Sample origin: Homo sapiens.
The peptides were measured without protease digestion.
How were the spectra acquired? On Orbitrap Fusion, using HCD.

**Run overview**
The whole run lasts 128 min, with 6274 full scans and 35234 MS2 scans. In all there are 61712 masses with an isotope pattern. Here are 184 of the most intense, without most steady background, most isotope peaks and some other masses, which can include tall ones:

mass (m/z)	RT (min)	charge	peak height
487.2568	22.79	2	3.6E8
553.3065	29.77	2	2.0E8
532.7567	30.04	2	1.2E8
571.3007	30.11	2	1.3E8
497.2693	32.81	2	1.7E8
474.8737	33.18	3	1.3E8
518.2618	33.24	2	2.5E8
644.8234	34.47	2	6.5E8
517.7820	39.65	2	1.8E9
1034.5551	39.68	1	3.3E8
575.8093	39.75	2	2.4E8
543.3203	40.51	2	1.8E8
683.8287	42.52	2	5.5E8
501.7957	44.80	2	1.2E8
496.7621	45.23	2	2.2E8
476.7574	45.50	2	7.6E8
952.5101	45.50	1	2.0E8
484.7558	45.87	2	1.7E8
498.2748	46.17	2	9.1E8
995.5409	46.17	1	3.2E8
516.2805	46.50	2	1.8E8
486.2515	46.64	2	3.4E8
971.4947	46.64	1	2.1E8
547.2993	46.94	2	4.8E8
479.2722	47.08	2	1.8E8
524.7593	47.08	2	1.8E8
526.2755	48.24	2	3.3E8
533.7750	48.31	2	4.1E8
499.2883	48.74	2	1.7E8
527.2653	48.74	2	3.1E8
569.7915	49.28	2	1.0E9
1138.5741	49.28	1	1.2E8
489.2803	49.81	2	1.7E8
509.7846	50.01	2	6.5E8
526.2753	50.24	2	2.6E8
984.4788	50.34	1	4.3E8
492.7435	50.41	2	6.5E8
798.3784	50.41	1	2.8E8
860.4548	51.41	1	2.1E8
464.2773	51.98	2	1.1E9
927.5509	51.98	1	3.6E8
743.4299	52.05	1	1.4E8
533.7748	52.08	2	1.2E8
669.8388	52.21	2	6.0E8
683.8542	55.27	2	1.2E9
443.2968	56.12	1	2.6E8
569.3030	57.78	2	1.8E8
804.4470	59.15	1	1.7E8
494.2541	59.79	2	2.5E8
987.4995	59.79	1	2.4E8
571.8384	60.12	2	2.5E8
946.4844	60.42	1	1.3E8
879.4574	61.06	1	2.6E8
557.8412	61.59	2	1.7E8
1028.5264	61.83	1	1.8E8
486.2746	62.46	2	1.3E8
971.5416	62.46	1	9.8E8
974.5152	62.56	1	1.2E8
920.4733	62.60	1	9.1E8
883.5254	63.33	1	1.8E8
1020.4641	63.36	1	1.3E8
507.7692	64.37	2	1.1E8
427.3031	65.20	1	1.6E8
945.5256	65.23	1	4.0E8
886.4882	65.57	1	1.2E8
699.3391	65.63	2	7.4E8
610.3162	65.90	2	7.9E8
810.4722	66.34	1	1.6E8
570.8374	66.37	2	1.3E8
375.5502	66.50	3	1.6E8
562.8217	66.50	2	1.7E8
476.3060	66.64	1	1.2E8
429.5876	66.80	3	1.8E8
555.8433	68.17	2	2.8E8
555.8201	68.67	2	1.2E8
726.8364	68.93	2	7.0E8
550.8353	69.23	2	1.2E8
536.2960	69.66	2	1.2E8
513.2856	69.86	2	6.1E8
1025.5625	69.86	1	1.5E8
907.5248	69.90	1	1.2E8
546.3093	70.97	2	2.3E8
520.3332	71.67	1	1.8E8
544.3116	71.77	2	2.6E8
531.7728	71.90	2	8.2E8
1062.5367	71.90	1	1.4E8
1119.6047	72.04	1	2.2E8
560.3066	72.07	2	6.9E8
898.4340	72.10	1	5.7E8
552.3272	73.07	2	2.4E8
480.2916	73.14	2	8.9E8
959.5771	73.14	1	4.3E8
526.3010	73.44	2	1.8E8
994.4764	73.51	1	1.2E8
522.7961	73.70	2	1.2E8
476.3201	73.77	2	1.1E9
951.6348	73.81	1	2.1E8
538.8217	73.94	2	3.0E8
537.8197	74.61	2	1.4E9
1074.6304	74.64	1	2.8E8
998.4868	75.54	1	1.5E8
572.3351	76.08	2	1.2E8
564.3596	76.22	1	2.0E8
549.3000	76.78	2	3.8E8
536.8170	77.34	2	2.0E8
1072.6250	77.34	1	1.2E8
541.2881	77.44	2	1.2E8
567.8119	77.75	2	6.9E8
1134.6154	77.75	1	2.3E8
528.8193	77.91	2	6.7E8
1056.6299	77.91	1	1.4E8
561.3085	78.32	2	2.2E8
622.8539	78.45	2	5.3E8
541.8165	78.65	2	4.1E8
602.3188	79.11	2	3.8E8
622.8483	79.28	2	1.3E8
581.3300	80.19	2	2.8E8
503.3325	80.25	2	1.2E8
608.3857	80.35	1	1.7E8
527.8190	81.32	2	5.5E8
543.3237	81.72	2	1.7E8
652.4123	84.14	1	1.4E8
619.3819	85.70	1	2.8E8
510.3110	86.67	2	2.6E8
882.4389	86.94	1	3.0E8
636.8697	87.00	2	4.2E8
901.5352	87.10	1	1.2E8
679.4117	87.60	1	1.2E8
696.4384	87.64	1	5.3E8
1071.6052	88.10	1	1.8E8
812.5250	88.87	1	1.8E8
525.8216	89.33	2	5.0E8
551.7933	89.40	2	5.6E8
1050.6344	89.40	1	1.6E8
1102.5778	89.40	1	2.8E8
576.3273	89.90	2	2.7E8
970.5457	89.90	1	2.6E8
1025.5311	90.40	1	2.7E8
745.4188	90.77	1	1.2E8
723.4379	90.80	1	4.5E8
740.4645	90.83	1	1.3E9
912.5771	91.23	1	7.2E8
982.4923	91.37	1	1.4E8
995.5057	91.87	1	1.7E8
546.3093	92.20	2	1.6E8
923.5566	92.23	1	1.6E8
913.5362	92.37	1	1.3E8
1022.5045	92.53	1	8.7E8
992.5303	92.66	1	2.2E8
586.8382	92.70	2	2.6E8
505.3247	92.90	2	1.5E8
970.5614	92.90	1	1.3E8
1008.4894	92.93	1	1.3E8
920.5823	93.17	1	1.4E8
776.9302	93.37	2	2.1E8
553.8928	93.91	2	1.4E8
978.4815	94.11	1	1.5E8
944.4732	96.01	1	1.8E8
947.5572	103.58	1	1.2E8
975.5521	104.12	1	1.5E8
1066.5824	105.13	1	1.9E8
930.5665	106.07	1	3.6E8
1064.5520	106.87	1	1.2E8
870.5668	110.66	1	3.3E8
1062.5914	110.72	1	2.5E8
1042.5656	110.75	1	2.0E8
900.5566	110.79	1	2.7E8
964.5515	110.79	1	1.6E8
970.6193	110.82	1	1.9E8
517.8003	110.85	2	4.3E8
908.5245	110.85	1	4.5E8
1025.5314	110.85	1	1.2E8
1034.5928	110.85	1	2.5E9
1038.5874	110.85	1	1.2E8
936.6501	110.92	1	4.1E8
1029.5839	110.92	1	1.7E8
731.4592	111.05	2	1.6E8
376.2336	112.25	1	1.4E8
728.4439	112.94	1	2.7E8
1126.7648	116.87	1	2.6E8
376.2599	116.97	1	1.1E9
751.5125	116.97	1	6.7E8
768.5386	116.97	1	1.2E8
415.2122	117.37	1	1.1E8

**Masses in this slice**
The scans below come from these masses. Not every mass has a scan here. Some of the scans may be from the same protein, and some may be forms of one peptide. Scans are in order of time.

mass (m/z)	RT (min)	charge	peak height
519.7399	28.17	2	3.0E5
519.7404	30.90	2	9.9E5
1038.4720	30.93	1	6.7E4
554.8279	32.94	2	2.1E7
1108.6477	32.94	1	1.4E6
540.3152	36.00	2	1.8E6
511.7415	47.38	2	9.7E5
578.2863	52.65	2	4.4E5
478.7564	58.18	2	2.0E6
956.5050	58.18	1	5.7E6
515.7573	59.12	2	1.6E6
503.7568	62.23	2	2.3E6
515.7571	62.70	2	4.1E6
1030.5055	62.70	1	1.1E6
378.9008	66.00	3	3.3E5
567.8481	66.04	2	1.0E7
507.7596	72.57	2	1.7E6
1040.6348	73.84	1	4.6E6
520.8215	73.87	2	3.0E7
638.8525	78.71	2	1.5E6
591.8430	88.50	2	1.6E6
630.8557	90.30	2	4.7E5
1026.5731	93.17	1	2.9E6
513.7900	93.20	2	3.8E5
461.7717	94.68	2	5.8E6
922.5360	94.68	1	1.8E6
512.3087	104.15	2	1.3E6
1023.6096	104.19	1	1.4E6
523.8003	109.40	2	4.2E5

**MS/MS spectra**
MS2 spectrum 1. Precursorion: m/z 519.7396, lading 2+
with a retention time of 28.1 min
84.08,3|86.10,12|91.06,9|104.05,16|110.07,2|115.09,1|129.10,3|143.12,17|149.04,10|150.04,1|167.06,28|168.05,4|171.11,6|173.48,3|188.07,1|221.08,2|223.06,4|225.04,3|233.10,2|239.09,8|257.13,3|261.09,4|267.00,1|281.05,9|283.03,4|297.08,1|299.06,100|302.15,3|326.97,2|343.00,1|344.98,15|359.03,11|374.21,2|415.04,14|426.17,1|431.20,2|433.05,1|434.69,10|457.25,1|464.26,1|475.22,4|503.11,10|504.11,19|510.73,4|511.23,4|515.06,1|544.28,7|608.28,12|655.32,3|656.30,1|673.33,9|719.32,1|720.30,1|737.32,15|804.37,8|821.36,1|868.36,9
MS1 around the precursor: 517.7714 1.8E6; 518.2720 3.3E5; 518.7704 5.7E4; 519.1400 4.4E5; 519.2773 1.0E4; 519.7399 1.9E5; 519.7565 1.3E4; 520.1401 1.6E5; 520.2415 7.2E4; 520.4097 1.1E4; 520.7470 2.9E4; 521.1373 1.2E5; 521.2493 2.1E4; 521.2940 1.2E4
Possible peptides:
1) GLMESM[Oxidation]RQA (secure)
Annotation: 86.10 imm. L/I, 104.05 imm. M, 143.12 a(2), 171.11 b(2), 302.15 b(3), 374.21 y(3), 426.17 y(7)-NH3^2, 431.20 b(4), 434.69 y(7)^2, 457.25 y(4)-CH4SO, 475.22 b(8)^2, 510.73 precursor-H2O^2, 511.23 precursor-NH3^2, 544.28 y(5)-CH4SO, 608.28 y(5), 673.33 y(6)-CH4SO, 719.32 y(6)-H2O, 720.30 y(6)-NH3, 737.32 y(6), 804.37 y(7)-CH4SO, 821.36 b(7), 868.36 y(7)

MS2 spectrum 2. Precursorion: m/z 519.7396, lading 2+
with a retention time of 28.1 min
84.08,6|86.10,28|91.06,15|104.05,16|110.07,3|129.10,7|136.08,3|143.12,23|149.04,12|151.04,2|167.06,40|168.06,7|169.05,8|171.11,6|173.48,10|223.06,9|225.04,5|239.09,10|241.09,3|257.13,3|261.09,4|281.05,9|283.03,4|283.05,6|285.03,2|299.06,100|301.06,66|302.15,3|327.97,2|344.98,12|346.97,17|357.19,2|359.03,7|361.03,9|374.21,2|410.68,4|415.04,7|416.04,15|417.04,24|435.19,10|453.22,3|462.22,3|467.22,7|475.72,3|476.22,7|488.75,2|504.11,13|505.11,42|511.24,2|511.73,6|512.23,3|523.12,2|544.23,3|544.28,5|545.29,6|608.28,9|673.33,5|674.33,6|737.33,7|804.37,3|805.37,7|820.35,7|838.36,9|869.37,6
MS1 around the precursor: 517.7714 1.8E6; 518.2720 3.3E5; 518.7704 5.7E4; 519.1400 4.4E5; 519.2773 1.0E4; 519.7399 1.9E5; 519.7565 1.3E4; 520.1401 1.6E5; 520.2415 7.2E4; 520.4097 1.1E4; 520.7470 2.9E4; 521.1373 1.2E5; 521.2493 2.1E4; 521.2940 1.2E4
The same precursor as scan 1 and at about the same time. The peaks in common include scan 1's b(2), b(3), y(3), y(5) and y(6).
Possible peptides:
1) GLMESM[Oxidation]RQA (probable)
Annotation: 86.10 imm. L/I, 104.05 imm. M, 143.12 a(2), 171.11 b(2), 302.15 b(3), 357.19 y(3)-NH3, 374.21 y(3), 544.28 y(5)-CH4SO, 608.28 y(5), 673.33 y(6)-CH4SO, 737.33 y(6), 804.37 y(7)-CH4SO

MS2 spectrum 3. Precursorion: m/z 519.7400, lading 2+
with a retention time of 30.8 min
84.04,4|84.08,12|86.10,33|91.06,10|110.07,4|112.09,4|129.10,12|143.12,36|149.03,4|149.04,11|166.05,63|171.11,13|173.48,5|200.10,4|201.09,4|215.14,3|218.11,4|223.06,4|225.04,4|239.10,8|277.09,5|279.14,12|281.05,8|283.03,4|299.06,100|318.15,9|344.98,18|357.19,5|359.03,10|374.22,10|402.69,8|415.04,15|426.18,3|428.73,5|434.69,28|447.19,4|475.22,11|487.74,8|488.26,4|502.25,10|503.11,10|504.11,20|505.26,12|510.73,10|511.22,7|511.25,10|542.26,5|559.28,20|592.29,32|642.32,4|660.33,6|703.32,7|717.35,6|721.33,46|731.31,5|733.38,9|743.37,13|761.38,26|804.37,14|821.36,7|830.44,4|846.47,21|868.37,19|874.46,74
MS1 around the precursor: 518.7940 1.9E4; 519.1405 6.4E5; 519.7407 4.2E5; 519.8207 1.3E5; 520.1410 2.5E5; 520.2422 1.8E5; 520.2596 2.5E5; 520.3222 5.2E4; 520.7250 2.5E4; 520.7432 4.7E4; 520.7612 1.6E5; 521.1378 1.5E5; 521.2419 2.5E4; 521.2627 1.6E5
The same precursor as scan 1, but 3 min later. A modification may sit on another residue here, which would move the fragments between the two sites. Shared peaks include that scan's b(2), b(7), b(8)^2, y(3), y(7) and y(7)^2.
Possible peptides:
1) GLM[Oxidation]ESMRQA (secure)
Annotation: 84.04 imm. E-H2O, 86.10 imm. L/I, 112.09 imm. R-NH3, 143.12 a(2), 171.11 b(2), 200.10 y(2)-H2O, 201.09 y(2)-NH3, 218.11 y(2), 318.15 b(3), 357.19 y(3)-NH3, 374.22 y(3), 402.69 y(7)-CH4SO^2, 426.18 y(7)-NH3^2, 434.69 y(7)^2, 447.19 b(4), 475.22 b(8)^2, 487.74 precursor-CH4SO^2, 505.26 y(4), 510.73 precursor-H2O^2, 511.22 precursor-NH3^2, 592.29 y(5), 703.32 y(6)-H2O, 721.33 y(6), 804.37 y(7)-CH4SO, 821.36 b(7), 868.37 y(7)
Probably co-isolated: RLSSDTTLM[Oxidation] (2+), giving 166.05 y(1), 279.14 y(2), 559.28 b(5), 660.33 b(6), 761.38 b(7), 874.46 b(8)

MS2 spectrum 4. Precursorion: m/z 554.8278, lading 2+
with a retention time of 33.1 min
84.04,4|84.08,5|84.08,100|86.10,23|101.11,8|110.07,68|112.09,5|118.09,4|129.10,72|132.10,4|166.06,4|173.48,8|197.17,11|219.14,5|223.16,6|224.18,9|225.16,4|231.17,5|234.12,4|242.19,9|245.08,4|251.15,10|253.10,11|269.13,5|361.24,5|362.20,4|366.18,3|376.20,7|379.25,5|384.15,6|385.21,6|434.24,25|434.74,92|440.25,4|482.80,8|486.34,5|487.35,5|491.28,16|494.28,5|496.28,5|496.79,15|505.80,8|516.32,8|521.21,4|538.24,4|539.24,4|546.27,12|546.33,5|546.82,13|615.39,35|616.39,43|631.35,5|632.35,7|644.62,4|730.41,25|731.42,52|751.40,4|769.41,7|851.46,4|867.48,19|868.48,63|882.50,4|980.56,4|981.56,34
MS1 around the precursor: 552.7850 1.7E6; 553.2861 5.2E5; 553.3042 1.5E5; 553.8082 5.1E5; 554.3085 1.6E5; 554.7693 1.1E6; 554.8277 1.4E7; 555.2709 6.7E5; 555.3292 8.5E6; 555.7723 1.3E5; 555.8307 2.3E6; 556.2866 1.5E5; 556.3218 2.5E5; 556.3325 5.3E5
Possible peptides:
1) KLHDERVLV (secure)
Annotation: 84.04 imm. E-H2O, 84.08 imm. K-NH3, 86.10 imm. L/I, 101.11 a(1), 110.07 imm. H, 112.09 imm. R-NH3, 118.09 y(1), 224.18 b(2)-H2O, 225.16 b(2)-NH3, 231.17 y(2), 242.19 b(2), 361.24 b(3)-H2O, 366.18 internal-LHD, 379.25 b(3), 434.24 y(7)^2, 486.34 y(4), 494.28 b(4), 538.24 internal-HDER, 615.39 y(5), 730.41 y(6), 867.48 y(7), 980.56 y(8)

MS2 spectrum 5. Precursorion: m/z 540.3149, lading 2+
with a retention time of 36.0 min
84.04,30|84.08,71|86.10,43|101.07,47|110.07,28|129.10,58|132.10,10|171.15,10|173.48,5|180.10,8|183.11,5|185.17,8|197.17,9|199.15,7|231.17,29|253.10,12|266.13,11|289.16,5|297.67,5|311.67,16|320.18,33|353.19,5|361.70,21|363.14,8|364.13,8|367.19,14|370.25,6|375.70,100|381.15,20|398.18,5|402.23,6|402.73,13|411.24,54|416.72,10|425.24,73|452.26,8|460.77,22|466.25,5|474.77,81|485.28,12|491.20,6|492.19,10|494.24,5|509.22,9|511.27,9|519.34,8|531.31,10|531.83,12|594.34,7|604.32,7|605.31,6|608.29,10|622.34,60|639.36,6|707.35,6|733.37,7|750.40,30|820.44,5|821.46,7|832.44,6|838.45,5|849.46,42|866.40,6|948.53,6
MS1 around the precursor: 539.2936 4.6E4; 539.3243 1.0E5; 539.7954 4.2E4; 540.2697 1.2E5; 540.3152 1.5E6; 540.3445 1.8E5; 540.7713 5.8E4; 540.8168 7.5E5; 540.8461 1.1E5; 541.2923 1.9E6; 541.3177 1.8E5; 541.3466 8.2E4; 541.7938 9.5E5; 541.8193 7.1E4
Possible peptides:
1) KIQDHQVVI (secure)
Annotation: 84.04 imm. Q-NH3, 84.08 imm. K-NH3, 86.10 imm. L/I, 101.07 imm. Q, 110.07 imm. H, 132.10 y(1), 171.15 internal-VV-CO, 199.15 internal-VV, 231.17 y(2), 253.10 internal-DH, 266.13 internal-HQ, 311.67 b(5)^2, 367.19 b(6)-NH3^2, 370.25 b(3), 375.70 b(6)^2, 381.15 internal-QDH, 416.72 b(7)-NH3^2, 425.24 b(7)^2, 466.25 b(8)-NH3^2, 474.77 b(8)^2, 485.28 b(4), 494.24 internal-IQDH, 509.22 internal-QDHQ, 531.31 precursor-H2O^2, 594.34 a(5), 604.32 b(5)-H2O, 605.31 b(5)-NH3, 622.34 b(5), 733.37 b(6)-NH3, 750.40 b(6), 820.44 y(7)-H2O, 832.44 b(7)-NH3, 838.45 y(7), 849.46 b(7), 948.53 b(8)

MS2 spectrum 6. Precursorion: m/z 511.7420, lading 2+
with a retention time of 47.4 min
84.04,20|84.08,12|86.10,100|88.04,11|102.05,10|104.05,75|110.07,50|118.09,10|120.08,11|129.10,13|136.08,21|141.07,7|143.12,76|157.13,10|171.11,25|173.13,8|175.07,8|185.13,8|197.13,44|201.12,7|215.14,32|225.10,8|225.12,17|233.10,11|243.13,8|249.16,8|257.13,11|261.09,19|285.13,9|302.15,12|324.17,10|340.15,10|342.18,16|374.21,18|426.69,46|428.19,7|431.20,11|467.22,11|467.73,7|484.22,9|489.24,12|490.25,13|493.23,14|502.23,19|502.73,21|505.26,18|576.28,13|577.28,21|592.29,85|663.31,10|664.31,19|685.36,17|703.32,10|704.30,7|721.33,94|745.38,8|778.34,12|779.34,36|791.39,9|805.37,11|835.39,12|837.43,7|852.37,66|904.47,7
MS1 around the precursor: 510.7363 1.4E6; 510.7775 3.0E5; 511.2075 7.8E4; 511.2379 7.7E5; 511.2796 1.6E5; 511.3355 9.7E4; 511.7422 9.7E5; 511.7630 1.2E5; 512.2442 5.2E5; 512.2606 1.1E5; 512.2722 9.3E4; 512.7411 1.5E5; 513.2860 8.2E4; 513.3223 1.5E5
Compared with scan 1, the neutral mass is about 16.00 Da lighter. The peaks in common include that scan's b(2), b(3), b(4) and y(3). Shifted by that mass, divided by the ion's charge: scan 1's b(7) to 805.37, b(8)^2 to 467.22, y(5) to 592.29, y(6) to 721.33, y(7) to 852.37.
Possible peptides:
1) GLMESMRQA (secure)
Annotation: 84.04 imm. E-H2O, 86.10 imm. L/I, 102.05 imm. E, 104.05 imm. M, 143.12 a(2), 171.11 b(2), 233.10 internal-ME-CO, 261.09 internal-ME, 302.15 b(3), 374.21 y(3), 426.69 y(7)^2, 431.20 b(4), 467.22 b(8)^2, 502.73 precursor-H2O^2, 505.26 y(4), 592.29 y(5), 703.32 y(6)-H2O, 704.30 y(6)-NH3, 721.33 y(6), 805.37 b(7), 852.37 y(7)

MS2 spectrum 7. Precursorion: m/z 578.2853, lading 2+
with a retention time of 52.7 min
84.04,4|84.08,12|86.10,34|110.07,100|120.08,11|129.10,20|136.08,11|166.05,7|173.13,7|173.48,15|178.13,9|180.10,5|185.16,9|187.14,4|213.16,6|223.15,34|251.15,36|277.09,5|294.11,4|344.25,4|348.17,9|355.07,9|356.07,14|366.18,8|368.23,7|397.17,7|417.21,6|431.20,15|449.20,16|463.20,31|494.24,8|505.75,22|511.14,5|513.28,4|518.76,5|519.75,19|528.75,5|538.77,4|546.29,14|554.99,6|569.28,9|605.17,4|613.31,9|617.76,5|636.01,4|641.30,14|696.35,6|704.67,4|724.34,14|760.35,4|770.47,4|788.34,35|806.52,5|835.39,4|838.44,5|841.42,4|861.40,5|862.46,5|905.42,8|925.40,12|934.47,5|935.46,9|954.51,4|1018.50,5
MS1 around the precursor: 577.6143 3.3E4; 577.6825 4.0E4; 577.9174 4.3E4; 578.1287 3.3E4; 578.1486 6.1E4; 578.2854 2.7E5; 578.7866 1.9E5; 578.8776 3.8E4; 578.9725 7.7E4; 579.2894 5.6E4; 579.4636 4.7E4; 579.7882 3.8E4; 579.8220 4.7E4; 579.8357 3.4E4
Possible peptides:
1) HLDQFM[Oxidation]HIV (secure)
Annotation: 84.04 imm. Q-NH3, 86.10 imm. L/I, 110.07 imm. H, 120.08 imm. F, 213.16 y(2)-H2O, 223.15 a(2), 251.15 b(2), 348.17 b(3)-H2O, 366.18 b(3), 368.23 y(3), 463.20 b(7)^2, 494.24 b(4), 519.75 b(8)^2, 546.29 precursor-CH4SO^2, 569.28 precursor-H2O^2, 613.31 a(5), 641.30 b(5), 724.34 b(6)-CH4SO, 760.35 a(6), 788.34 b(6), 841.42 y(7)-CH4SO, 861.40 b(7)-CH4SO, 905.42 y(7), 925.40 b(7), 1018.50 y(8)

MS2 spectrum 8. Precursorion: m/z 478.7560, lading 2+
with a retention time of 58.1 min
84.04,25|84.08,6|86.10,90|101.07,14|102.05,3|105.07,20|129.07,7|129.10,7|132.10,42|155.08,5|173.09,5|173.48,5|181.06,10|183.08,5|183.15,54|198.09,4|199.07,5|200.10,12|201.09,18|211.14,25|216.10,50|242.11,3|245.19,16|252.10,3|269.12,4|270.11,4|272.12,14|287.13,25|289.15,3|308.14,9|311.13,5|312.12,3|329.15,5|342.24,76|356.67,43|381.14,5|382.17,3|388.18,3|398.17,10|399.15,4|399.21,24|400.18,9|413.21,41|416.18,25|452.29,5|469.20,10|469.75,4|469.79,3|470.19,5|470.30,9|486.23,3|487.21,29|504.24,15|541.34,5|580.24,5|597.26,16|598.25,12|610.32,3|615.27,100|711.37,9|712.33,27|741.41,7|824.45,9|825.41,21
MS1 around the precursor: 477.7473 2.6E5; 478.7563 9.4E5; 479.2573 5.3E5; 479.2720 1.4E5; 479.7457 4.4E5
Possible peptides:
1) SQAEAQPLL (secure)
Annotation: 84.04 imm. E-H2O, 86.10 imm. L/I, 101.07 imm. Q, 102.05 imm. E, 132.10 y(1), 173.09 internal-AE-CO, 183.08 internal-AE-H2O, 183.15 internal-PL-CO, 198.09 b(2)-H2O, 199.07 b(2)-NH3, 200.10 internal-QA, 201.09 internal-AE, 211.14 internal-PL, 216.10 b(2), 245.19 y(2), 269.12 b(3)-H2O, 270.11 b(3)-NH3, 272.12 internal-AEA, 287.13 b(3), 311.13 internal-QAE-H2O, 329.15 internal-QAE, 342.24 y(3), 388.18 a(4), 398.17 b(4)-H2O, 399.15 b(4)-NH3, 400.18 internal-QAEA, 416.18 b(4), 452.29 y(4)-H2O, 469.20 b(5)-H2O, 469.75 precursor-H2O^2, 470.19 b(5)-NH3, 470.30 y(4), 487.21 b(5), 541.34 y(5), 597.26 b(6)-H2O, 598.25 b(6)-NH3, 615.27 b(6), 712.33 b(7), 741.41 y(7), 825.41 b(8)

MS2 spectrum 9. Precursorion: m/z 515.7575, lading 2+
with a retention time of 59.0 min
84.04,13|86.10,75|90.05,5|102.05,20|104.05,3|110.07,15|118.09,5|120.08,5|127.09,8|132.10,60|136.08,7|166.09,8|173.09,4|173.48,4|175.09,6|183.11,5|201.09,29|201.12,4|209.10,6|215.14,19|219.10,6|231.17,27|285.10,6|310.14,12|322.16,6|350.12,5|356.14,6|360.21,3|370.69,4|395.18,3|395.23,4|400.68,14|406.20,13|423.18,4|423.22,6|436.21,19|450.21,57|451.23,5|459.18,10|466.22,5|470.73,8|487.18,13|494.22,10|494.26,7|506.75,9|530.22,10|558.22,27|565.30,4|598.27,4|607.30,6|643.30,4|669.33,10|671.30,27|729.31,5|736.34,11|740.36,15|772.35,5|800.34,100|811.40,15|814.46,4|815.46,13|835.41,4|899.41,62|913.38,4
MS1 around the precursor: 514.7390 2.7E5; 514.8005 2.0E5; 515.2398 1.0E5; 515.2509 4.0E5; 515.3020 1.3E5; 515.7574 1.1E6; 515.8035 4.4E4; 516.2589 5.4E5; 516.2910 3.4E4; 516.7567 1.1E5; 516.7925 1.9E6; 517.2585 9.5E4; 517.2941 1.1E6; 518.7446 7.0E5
Possible peptides:
1) AMM[Oxidation]HALEVL (favoured)
2) AM[Oxidation]MHALEVL (outside chance)
Annotation for the leading candidate: 84.04 imm. E-H2O, 86.10 imm. L/I, 102.05 imm. E, 104.05 imm. M, 110.07 imm. H, 132.10 y(1), 175.09 a(2), 209.10 internal-HA, 231.17 y(2), 285.10 internal-M[Oxidation]H, 350.12 b(3), 356.14 internal-M[Oxidation]HA, 360.21 y(3), 400.68 b(7)^2, 423.18 b(4)-CH4SO, 450.21 b(8)^2, 451.23 internal-HALE, 459.18 a(4), 487.18 b(4), 494.22 b(5)-CH4SO, 506.75 precursor-H2O^2, 530.22 a(5), 558.22 b(5), 607.30 b(6)-CH4SO, 643.30 a(6), 671.30 b(6), 736.34 b(7)-CH4SO, 772.35 a(7), 800.34 b(7), 835.41 b(8)-CH4SO, 899.41 b(8)

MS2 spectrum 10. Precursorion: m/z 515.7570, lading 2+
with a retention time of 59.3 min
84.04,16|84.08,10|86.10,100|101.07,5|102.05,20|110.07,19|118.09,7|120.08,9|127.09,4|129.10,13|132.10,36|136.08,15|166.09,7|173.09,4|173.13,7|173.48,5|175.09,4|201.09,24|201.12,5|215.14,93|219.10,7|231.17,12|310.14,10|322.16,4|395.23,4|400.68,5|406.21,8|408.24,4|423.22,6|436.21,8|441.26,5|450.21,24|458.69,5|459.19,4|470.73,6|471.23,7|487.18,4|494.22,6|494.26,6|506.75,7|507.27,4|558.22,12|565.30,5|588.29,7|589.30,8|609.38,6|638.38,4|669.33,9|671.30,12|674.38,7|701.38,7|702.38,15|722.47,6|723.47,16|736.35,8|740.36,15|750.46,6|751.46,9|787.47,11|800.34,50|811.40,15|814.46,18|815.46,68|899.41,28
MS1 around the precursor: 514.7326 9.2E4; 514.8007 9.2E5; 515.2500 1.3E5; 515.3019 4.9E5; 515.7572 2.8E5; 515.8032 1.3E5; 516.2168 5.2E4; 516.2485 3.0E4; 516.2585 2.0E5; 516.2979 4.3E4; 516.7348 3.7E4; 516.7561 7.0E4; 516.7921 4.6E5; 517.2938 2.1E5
Possible peptides:
1) AMM[Oxidation]HALEVL (favoured)
2) AM[Oxidation]MHALEVL (outside chance)
Annotation for the leading candidate: 84.04 imm. E-H2O, 86.10 imm. L/I, 102.05 imm. E, 110.07 imm. H, 132.10 y(1), 175.09 a(2), 231.17 y(2), 400.68 b(7)^2, 450.21 b(8)^2, 459.19 a(4), 471.23 y(8)-H2O^2, 487.18 b(4), 494.22 b(5)-CH4SO, 506.75 precursor-H2O^2, 558.22 b(5), 671.30 b(6), 736.35 b(7)-CH4SO, 800.34 b(7), 899.41 b(8)

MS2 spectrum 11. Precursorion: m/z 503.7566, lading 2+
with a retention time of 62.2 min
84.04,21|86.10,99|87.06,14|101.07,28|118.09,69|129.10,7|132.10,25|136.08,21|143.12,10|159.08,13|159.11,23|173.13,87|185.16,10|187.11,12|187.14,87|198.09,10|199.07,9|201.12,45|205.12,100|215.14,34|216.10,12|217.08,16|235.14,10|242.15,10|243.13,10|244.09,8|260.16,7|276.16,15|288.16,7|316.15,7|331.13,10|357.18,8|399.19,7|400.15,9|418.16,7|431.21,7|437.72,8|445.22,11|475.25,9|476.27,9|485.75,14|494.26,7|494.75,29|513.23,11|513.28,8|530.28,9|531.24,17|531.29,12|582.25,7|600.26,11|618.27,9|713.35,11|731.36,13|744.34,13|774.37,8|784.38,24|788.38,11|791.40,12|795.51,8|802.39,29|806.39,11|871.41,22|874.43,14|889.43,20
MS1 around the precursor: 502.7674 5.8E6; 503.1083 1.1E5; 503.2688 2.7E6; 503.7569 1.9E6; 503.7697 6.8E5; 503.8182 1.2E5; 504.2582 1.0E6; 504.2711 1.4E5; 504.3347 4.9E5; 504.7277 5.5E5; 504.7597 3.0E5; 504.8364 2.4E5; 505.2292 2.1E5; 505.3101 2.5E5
Possible peptides:
1) SLSDQSLASV (favoured)
2) SISDQSIASV (outside chance)
Annotation for the leading candidate: 84.04 imm. Q-NH3, 86.10 imm. L/I, 101.07 imm. Q, 118.09 y(1), 159.08 internal-AS, 173.13 a(2), 187.11 y(2)-H2O, 198.09 internal-QS-H2O, 201.12 b(2), 205.12 y(2), 216.10 internal-QS, 244.09 internal-DQ, 260.16 a(3), 276.16 y(3), 288.16 b(3), 316.15 internal-LSD, 331.13 internal-SDQ, 418.16 internal-SDQS, 476.27 y(5), 494.75 precursor-H2O^2, 513.23 b(5)-H2O, 531.24 b(5), 600.26 b(6)-H2O, 618.27 b(6), 713.35 b(7)-H2O, 731.36 b(7), 784.38 b(8)-H2O, 788.38 y(8)-H2O, 802.39 b(8), 806.39 y(8), 871.41 b(9)-H2O, 889.43 b(9)

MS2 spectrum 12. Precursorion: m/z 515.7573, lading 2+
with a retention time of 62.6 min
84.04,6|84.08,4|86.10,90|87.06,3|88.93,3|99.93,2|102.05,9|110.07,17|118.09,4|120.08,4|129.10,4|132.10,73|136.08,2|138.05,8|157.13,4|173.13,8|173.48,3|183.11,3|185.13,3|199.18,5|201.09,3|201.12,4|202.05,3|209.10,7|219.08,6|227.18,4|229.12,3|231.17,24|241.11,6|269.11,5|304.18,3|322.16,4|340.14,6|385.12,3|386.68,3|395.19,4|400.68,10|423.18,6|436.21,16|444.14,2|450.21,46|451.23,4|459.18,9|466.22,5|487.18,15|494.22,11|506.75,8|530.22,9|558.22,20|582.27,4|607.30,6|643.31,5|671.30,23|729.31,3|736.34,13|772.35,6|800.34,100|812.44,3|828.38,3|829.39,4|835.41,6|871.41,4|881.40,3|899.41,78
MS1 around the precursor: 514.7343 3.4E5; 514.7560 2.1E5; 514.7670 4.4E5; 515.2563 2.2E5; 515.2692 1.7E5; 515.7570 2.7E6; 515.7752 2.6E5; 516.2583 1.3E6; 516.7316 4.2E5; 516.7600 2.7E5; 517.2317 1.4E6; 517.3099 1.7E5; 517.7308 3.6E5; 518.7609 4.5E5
Possible peptides:
1) AM[Oxidation]MHALEVL (secure)
Annotation: 84.04 imm. E-H2O, 86.10 imm. L/I, 102.05 imm. E, 110.07 imm. H, 132.10 y(1), 157.13 internal-AL-CO, 185.13 internal-AL, 201.12 internal-EV-CO, 209.10 internal-HA, 219.08 b(2), 229.12 internal-EV, 231.17 y(2), 241.11 internal-MH-CO, 269.11 internal-MH, 340.14 internal-MHA, 400.68 b(7)^2, 423.18 b(4)-CH4SO, 450.21 b(8)^2, 451.23 internal-HALE, 459.18 a(4), 487.18 b(4), 494.22 b(5)-CH4SO, 506.75 precursor-H2O^2, 530.22 a(5), 558.22 b(5), 607.30 b(6)-CH4SO, 643.31 a(6), 671.30 b(6), 736.34 b(7)-CH4SO, 772.35 a(7), 800.34 b(7), 812.44 y(7), 835.41 b(8)-CH4SO, 871.41 a(8), 881.40 b(8)-H2O, 899.41 b(8)

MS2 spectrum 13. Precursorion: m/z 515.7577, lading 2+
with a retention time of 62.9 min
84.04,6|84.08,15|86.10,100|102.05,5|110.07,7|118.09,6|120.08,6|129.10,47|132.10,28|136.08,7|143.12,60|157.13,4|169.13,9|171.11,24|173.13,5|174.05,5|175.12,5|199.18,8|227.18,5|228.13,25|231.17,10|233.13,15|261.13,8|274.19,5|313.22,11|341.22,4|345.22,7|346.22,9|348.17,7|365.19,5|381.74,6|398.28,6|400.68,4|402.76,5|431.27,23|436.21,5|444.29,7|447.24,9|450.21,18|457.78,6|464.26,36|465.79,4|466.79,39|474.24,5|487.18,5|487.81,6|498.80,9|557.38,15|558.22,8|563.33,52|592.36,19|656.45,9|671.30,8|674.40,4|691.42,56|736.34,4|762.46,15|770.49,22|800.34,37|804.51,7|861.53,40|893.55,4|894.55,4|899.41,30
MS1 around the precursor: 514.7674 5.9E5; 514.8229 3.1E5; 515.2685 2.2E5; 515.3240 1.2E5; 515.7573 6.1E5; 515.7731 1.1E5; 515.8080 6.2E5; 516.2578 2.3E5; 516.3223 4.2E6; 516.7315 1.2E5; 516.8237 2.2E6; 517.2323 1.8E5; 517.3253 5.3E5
The same precursor as scan 12 and at about the same time. A modification may sit on another residue here, which would move the fragments between the two sites. Shared peaks include that scan's b(5), b(6), b(7), b(7)^2, b(8), b(8)^2, y(1) and y(2).
Possible peptides:
1) AMM[Oxidation]HALEVL (favoured)
2) AM[Oxidation]MHALEVL (outside chance)
Annotation for the leading candidate: 84.04 imm. E-H2O, 86.10 imm. L/I, 102.05 imm. E, 110.07 imm. H, 132.10 y(1), 231.17 y(2), 400.68 b(7)^2, 450.21 b(8)^2, 487.18 b(4), 558.22 b(5), 671.30 b(6), 736.34 b(7)-CH4SO, 800.34 b(7), 899.41 b(8)
Probably co-isolated: M[Oxidation]LNVLVRAV (2+), giving 118.09 y(1), 261.13 b(2), 345.22 y(3), 444.29 y(4), 474.24 b(4), 557.38 y(5), 656.45 y(6), 770.49 y(7)

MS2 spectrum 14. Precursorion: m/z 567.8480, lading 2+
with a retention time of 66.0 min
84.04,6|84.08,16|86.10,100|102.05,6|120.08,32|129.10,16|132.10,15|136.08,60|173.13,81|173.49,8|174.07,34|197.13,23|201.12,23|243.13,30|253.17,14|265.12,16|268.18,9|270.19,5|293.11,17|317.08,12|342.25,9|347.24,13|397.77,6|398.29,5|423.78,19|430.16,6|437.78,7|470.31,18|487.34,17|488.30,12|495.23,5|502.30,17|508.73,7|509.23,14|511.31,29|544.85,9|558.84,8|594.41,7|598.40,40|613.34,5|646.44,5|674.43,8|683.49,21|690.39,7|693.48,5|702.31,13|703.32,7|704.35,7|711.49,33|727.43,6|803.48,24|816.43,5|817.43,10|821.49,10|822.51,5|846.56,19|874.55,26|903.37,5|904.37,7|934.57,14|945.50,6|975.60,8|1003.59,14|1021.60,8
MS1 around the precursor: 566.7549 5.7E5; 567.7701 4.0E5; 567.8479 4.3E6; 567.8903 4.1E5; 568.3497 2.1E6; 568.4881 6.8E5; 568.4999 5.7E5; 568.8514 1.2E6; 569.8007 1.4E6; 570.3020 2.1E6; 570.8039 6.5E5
Possible peptides:
1) SLLRKIYEI (secure)
Annotation: 84.04 imm. E-H2O, 84.08 imm. K-NH3, 86.10 imm. L/I, 102.05 imm. E, 132.10 y(1), 136.08 imm. Y, 173.13 a(2), 201.12 b(2), 243.13 y(2)-H2O, 265.12 internal-YE-CO, 270.19 internal-LR, 293.11 internal-YE, 347.24 b(6)-H2O^2, 398.29 internal-LRK, 437.78 b(7)^2, 470.31 b(4), 502.30 b(8)^2, 558.84 precursor-H2O^2, 598.40 b(5), 683.49 a(6), 693.48 b(6)-H2O, 711.49 b(6), 803.48 y(6)-H2O, 821.49 y(6), 846.56 a(7), 874.55 b(7), 934.57 y(7), 975.60 a(8), 1003.59 b(8)

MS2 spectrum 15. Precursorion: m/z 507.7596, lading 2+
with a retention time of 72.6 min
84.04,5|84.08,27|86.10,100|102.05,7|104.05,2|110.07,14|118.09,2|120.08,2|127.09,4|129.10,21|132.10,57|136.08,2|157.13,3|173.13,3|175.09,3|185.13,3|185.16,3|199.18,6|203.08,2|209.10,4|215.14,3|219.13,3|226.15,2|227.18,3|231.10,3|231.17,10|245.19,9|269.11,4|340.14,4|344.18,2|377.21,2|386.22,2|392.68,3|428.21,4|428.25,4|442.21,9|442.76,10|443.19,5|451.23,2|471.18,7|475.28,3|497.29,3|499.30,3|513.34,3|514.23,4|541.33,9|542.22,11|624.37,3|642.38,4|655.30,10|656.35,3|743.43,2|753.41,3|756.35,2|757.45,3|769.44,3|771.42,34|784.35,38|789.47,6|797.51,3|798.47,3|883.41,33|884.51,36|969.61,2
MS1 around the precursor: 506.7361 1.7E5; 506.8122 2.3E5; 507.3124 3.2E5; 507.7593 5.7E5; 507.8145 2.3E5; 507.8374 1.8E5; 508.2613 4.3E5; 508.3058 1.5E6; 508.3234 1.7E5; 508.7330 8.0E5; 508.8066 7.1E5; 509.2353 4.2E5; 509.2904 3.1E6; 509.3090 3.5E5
Relative to scan 12, this peptide measures about 16.00 Da lighter. Shared peaks include that scan's y(1) and y(2). Moved by the same mass: scan 12's b(2) to 203.08, b(4) to 471.18, b(5) to 542.22, b(6) to 655.30, b(7) to 784.35.
Possible peptides:
1) AMMHALEVL (secure)
Annotation: 84.04 imm. E-H2O, 86.10 imm. L/I, 102.05 imm. E, 104.05 imm. M, 110.07 imm. H, 132.10 y(1), 157.13 internal-AL-CO, 175.09 a(2), 185.13 internal-AL, 203.08 b(2), 209.10 internal-HA, 231.17 y(2), 269.11 internal-MH, 340.14 internal-MHA, 392.68 b(7)^2, 442.21 b(8)^2, 443.19 a(4), 451.23 internal-HALE, 471.18 b(4), 514.23 a(5), 542.22 b(5), 655.30 b(6), 756.35 a(7), 784.35 b(7), 883.41 b(8)

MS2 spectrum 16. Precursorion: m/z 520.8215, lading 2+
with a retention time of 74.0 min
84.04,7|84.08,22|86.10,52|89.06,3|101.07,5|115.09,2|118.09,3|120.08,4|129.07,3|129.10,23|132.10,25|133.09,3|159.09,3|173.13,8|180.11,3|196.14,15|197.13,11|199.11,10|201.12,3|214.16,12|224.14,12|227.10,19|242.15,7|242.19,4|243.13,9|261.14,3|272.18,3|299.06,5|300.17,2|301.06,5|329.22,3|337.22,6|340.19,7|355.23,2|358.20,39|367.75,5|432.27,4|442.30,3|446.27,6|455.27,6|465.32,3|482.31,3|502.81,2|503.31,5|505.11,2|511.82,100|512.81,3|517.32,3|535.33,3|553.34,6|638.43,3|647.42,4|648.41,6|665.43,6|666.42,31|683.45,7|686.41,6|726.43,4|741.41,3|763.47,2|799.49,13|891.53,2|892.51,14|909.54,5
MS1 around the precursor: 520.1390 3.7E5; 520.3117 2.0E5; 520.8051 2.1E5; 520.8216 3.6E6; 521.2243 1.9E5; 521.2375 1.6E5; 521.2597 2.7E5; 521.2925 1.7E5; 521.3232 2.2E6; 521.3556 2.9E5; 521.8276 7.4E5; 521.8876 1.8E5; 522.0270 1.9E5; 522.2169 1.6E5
Possible peptides:
1) QLLKSLPEL (secure)
Annotation: 84.04 imm. E-H2O, 84.08 imm. K-NH3, 86.10 imm. L/I, 101.07 a(1), 132.10 y(1), 173.13 internal-SL-CO, 199.11 internal-PE-CO, 201.12 internal-SL, 214.16 a(2), 224.14 b(2)-H2O, 227.10 internal-PE, 242.15 b(2), 242.19 internal-LK, 243.13 y(2)-H2O, 261.14 y(2), 329.22 internal-LKS, 337.22 b(3)-H2O, 340.19 y(3)-H2O, 355.23 b(3), 358.20 y(3), 442.30 internal-LLKS, 446.27 b(8)-H2O^2, 455.27 b(8)^2, 465.32 b(4)-H2O, 511.82 precursor-H2O^2, 553.34 b(5)-NH3, 665.43 b(6)-H2O, 666.42 b(6)-NH3, 683.45 b(6), 686.41 y(6), 763.47 b(7)-NH3, 799.49 y(7), 891.53 b(8)-H2O, 892.51 b(8)-NH3, 909.54 b(8)

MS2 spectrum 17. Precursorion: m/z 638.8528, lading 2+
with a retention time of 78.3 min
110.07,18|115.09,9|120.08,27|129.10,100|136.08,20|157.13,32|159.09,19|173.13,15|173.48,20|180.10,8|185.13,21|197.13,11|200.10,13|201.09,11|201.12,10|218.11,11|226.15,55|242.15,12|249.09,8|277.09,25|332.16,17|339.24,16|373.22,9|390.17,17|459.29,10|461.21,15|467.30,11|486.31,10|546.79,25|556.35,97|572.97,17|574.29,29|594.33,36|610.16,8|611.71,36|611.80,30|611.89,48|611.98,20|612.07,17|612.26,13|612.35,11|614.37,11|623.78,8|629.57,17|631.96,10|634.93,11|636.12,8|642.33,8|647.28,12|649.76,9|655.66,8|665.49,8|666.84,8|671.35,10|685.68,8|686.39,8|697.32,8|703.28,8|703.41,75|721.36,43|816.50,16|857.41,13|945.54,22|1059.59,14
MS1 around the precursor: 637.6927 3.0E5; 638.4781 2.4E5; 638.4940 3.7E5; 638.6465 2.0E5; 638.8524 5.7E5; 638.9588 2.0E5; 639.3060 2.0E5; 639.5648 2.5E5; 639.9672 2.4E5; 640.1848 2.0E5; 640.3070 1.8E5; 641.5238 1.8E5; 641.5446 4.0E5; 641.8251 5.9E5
Possible peptides:
1) ALM[Oxidation]ELFPKLQA (secure)
Annotation: 120.08 imm. F, 157.13 a(2), 185.13 b(2), 200.10 y(2)-H2O, 201.09 y(2)-NH3, 218.11 y(2), 332.16 b(3), 339.24 internal-PKL, 373.22 internal-FPK, 390.17 internal-LM[Oxidation]E, 459.29 y(4), 461.21 b(4), 467.30 internal-PKLQ, 486.31 internal-LFPK, 546.79 y(9)^2, 556.35 y(5), 574.29 b(5), 594.33 b(10)^2, 686.39 y(6)-NH3, 703.41 y(6), 721.36 b(6), 816.50 y(7), 945.54 y(8), 1059.59 b(9)

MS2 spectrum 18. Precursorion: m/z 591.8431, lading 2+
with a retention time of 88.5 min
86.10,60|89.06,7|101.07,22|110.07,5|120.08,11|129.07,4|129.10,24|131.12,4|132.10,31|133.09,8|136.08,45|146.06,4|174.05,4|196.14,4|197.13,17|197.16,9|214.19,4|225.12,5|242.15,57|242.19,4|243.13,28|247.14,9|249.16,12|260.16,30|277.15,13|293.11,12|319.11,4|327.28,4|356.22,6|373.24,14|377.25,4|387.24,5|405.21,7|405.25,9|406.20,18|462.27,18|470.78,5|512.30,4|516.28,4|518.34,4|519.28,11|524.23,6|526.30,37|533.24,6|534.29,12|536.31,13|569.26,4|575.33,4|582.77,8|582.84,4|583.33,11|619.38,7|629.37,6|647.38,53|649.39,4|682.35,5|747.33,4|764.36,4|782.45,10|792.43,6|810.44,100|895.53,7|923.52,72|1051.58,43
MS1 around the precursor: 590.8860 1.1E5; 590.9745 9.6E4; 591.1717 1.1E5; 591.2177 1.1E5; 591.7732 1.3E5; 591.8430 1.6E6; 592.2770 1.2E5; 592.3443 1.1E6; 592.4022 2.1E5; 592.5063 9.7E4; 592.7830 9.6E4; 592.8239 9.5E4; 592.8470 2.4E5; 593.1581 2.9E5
Possible peptides:
1) KLYELYLQL (secure)
Annotation: 86.10 imm. L/I, 101.07 imm. Q, 132.10 y(1), 136.08 imm. Y, 214.19 a(2), 242.15 y(2)-H2O, 242.19 b(2), 243.13 y(2)-NH3, 249.16 internal-LY-CO, 260.16 y(2), 277.15 internal-LY, 293.11 internal-YE, 356.22 y(3)-NH3, 373.24 y(3), 377.25 a(3), 387.24 b(3)-H2O, 405.21 internal-YLQ, 405.25 b(3), 406.20 internal-LYE, 462.27 b(7)^2, 516.28 b(4)-H2O, 519.28 y(4)-NH3, 526.30 b(8)^2, 534.29 b(4), 536.31 y(4), 569.26 internal-YELY, 582.84 precursor-H2O^2, 583.33 precursor-NH3^2, 619.38 a(5), 629.37 b(5)-H2O, 647.38 b(5), 649.39 y(5), 782.45 a(6), 792.43 b(6)-H2O, 810.44 b(6), 895.53 a(7), 923.52 b(7), 1051.58 b(8)

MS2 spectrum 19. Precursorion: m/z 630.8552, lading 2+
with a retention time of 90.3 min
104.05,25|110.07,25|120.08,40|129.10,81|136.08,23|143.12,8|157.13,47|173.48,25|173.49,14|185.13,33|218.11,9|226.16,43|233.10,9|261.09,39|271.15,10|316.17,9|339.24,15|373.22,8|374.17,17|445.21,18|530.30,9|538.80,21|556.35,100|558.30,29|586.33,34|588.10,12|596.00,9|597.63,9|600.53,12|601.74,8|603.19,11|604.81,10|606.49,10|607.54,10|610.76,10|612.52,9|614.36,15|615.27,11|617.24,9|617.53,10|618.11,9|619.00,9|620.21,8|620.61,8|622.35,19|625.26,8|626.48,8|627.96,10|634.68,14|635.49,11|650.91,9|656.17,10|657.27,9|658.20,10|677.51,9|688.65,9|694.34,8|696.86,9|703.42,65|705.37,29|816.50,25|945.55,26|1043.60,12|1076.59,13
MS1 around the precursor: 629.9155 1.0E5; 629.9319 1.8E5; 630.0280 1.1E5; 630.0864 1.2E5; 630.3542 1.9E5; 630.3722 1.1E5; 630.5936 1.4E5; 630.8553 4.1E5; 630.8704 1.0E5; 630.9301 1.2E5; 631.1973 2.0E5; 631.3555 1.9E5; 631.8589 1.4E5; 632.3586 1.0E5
Compared with scan 17, this peptide measures about 16.00 Da lighter. Shared peaks include that scan's b(2), y(2), y(5), y(6), y(7) and y(8). Shifted by that mass: that scan's b(3) to 316.17, b(4) to 445.21, b(5) to 558.30, b(6) to 705.37, b(9) to 1043.60.
Possible peptides:
1) ALMELFPKLQA (secure)
Annotation: 104.05 imm. M, 120.08 imm. F, 157.13 a(2), 185.13 b(2), 218.11 y(2), 226.16 internal-PK, 233.10 internal-ME-CO, 261.09 internal-ME, 316.17 b(3), 339.24 internal-PKL, 373.22 internal-FPK, 374.17 internal-LME, 445.21 b(4), 530.30 a(5), 538.80 y(9)^2, 556.35 y(5), 558.30 b(5), 586.33 b(10)^2, 622.35 precursor-NH3^2, 703.42 y(6), 705.37 b(6), 816.50 y(7), 945.55 y(8), 1043.60 b(9), 1076.59 y(9)

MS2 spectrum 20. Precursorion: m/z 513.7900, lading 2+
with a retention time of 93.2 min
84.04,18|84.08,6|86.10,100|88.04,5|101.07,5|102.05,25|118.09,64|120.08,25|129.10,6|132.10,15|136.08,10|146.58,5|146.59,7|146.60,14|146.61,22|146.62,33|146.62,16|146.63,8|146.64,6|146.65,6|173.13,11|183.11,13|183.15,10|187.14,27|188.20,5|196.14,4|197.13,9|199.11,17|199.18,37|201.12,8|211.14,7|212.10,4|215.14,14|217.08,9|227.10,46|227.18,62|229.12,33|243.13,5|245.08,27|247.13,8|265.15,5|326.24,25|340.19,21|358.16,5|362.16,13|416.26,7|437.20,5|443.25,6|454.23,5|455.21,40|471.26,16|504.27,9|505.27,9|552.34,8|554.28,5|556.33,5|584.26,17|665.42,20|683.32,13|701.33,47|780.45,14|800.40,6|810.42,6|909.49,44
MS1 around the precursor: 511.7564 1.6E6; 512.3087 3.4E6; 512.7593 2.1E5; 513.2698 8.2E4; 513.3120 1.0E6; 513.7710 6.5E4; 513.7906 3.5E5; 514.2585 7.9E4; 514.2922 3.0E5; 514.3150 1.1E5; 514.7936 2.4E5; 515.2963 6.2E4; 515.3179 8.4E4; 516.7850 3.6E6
Possible peptides:
1) LLVPEIDEV (secure)
Annotation: 84.04 imm. E-H2O, 86.10 imm. L/I, 88.04 imm. D, 102.05 imm. E, 118.09 y(1), 197.13 internal-VP, 199.11 internal-PE-CO, 199.18 a(2), 215.14 internal-EI-CO, 217.08 internal-DE-CO, 227.10 internal-PE, 227.18 b(2), 229.12 y(2)-H2O, 243.13 internal-EI, 245.08 internal-DE, 247.13 y(2), 326.24 b(3), 340.19 internal-PEI, 358.16 internal-EID, 362.16 y(3), 455.21 internal-PEID, 552.34 b(5), 584.26 internal-PEIDE, 665.42 b(6), 683.32 y(6)-H2O, 701.33 y(6), 780.45 b(7), 800.40 y(7), 909.49 b(8)

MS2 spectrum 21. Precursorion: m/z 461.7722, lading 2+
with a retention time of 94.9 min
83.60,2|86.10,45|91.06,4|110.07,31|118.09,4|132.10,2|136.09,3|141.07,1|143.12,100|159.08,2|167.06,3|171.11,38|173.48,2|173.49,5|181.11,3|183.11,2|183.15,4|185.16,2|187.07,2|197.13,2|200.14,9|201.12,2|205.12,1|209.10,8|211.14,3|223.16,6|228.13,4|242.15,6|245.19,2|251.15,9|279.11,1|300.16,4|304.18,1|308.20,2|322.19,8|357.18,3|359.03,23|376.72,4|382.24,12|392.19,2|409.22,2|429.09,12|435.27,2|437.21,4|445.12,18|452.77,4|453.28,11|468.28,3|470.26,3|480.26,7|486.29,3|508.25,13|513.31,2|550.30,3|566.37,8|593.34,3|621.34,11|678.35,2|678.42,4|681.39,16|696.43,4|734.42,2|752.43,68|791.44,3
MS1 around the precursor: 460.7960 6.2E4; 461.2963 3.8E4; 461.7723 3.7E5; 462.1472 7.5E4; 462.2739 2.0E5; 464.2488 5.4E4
Possible peptides:
1) GIADLAHLL (secure)
Annotation: 86.10 imm. L/I, 110.07 imm. H, 132.10 y(1), 143.12 a(2), 159.08 internal-AD-CO, 171.11 b(2), 181.11 internal-AH-CO, 187.07 internal-AD, 209.10 internal-AH, 223.16 internal-HL-CO, 242.15 b(3), 245.19 y(2), 251.15 internal-HL, 300.16 internal-IAD, 322.19 internal-LAH, 357.18 b(4), 376.72 y(7)^2, 382.24 y(3), 435.27 y(4)-H2O, 437.21 internal-DLAH, 452.77 precursor-H2O^2, 453.28 y(4), 470.26 b(5), 566.37 y(5), 678.35 b(7), 681.39 y(6), 734.42 y(7)-H2O, 752.43 y(7), 791.44 b(8)

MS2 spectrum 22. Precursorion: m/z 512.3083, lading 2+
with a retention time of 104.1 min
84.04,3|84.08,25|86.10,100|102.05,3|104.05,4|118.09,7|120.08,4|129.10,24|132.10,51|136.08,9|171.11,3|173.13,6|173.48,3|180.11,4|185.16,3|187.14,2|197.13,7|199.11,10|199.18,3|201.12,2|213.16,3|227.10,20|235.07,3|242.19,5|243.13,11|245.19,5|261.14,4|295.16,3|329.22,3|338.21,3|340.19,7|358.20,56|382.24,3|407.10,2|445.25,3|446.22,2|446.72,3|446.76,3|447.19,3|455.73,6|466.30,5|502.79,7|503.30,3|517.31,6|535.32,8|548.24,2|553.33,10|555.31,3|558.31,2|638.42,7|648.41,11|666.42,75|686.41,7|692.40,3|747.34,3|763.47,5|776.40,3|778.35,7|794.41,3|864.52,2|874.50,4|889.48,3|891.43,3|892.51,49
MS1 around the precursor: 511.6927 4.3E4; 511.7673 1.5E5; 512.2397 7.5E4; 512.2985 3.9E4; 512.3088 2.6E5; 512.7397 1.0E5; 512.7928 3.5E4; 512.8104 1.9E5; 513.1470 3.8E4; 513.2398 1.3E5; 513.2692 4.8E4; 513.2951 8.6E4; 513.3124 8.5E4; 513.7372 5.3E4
Relative to scan 16, this peptide measures about 17.03 Da lighter. Recurring here: that scan's y(1), y(2), y(3) and y(6). Moved by the same mass, divided by the ion's charge: that scan's b(3) to 338.21, b(6) to 666.42, b(8) to 892.51, b(8)^2 to 446.76.
Possible peptides:
1) [Gln->pyro-Glu]-QLLKSLPEL (secure)
Annotation: 84.04 a(1), 84.08 imm. K-NH3, 86.10 imm. L/I, 102.05 imm. E, 132.10 y(1), 173.13 internal-SL-CO, 197.13 a(2), 199.11 internal-PE-CO, 201.12 internal-SL, 227.10 internal-PE, 242.19 internal-LK, 243.13 y(2)-H2O, 261.14 y(2), 329.22 internal-LKS, 338.21 b(3), 340.19 y(3)-H2O, 358.20 y(3), 382.24 b(7)^2, 446.76 b(8)^2, 466.30 b(4), 503.30 precursor-H2O^2, 535.32 b(5)-H2O, 553.33 b(5), 558.31 y(5), 638.42 a(6), 648.41 b(6)-H2O, 666.42 b(6), 686.41 y(6), 763.47 b(7), 864.52 a(8), 874.50 b(8)-H2O, 892.51 b(8)

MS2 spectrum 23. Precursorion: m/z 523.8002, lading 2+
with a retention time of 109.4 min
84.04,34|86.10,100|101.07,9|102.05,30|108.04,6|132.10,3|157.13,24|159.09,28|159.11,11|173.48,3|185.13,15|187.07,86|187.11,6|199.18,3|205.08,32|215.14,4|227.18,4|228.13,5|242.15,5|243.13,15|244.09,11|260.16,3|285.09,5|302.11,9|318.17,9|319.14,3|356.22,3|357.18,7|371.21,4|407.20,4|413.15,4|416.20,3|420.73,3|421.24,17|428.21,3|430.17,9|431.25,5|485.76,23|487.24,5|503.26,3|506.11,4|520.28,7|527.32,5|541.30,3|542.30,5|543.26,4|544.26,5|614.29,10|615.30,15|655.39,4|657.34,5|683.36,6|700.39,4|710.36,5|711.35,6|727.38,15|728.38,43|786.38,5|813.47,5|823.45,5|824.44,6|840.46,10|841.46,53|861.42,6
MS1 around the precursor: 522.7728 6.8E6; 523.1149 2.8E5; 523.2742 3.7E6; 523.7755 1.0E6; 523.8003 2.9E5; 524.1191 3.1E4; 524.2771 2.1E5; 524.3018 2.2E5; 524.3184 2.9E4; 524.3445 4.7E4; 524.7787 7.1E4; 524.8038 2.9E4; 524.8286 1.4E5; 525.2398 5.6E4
Possible peptides:
1) SVINILM[Oxidation]QL (secure)
Annotation: 84.04 imm. Q-NH3, 86.10 imm. L/I, 101.07 imm. Q, 132.10 y(1), 159.11 a(2), 187.11 b(2), 242.15 y(2)-H2O, 243.13 y(2)-NH3, 260.16 y(2), 407.20 y(3), 503.26 y(4)-NH3, 520.28 y(4), 527.32 b(5)
Probably co-isolated: ALWDQLLEG (2+), giving 185.13 b(2), 205.08 y(2), 318.17 y(3), 371.21 b(3), 431.25 y(4), 614.29 b(5), 727.38 b(6), 840.46 b(7)

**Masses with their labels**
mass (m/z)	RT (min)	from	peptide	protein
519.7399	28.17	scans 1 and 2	GLMESM[Oxidation]RQA	FOXJ3
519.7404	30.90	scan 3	GLM[Oxidation]ESMRQA	FOXJ3
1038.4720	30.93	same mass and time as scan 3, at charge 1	GLM[Oxidation]ESMRQA	FOXJ3
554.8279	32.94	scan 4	KLHDERVLV	TRAPPC4
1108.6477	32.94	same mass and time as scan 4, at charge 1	KLHDERVLV	TRAPPC4
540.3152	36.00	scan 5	KIQDHQVVI	ENAH
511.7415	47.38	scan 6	GLMESMRQA	FOXJ3
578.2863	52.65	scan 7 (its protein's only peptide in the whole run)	HLDQFM[Oxidation]HIV	BLTP1 (rests on one peptide)
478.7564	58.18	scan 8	SQAEAQPLL	PLAGL2
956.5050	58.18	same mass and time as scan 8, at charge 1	SQAEAQPLL	PLAGL2
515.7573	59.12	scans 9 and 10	AMM[Oxidation]HALEVL (site uncertain)	ENAH
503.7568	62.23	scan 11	SLSDQSLASV (I or L uncertain)	FOXJ3 (or a close relative)
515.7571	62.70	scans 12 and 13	AM[Oxidation]MHALEVL	ENAH
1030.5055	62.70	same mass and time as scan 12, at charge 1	AM[Oxidation]MHALEVL	ENAH
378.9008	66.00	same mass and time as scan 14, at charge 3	SLLRKIYEI	TRAPPC4
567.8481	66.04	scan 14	SLLRKIYEI	TRAPPC4
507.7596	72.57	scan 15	AMMHALEVL	ENAH
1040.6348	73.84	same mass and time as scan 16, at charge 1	QLLKSLPEL	BUB1B
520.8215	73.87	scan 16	QLLKSLPEL	BUB1B
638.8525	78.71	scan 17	ALM[Oxidation]ELFPKLQA	UTP20
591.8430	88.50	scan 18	KLYELYLQL	UTP20
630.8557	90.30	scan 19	ALMELFPKLQA	UTP20
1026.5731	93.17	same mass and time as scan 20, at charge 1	LLVPEIDEV	UTP20
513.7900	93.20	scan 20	LLVPEIDEV	UTP20
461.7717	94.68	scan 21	GIADLAHLL	BUB1B
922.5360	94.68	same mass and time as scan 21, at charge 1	GIADLAHLL	BUB1B
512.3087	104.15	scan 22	[Gln->pyro-Glu]-QLLKSLPEL	BUB1B
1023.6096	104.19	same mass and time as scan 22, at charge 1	[Gln->pyro-Glu]-QLLKSLPEL	BUB1B
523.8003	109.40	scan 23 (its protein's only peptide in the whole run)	SVINILM[Oxidation]QL	SRCAP (rests on one peptide)

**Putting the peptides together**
- Scans 1, 2, 3, 6 and 11: 2 peptides of Forkhead box protein J3 (FOXJ3, Q9UPW0). These scans cover residues 231-240 and 485-493 of its 622 residues. 1 of the peptides could also come from a close relative.
- Scans 4 and 14: 2 peptides of Trafficking protein particle complex subunit 4 (TRAPPC4, Q9Y296). These scans cover residues 41-49 and 168-176 of its 219 residues.
- Scans 5, 9, 10, 12, 13 and 15: 2 peptides of Protein enabled homolog (ENAH, Q8N8S7). These scans cover residues 52-60 and 103-111 of its 591 residues.
- Scans 16, 21 and 22: 2 peptides of Mitotic checkpoint serine/threonine-protein kinase BUB1 beta (BUB1B, O60566). These scans cover residues 729-737 and 955-963 of its 1050 residues.
- Scans 17, 18, 19 and 20: 3 peptides of Small subunit processome component 20 homolog (UTP20, O75691). These scans cover residues 626-636, 936-944 and 2236-2244 of its 2785 residues.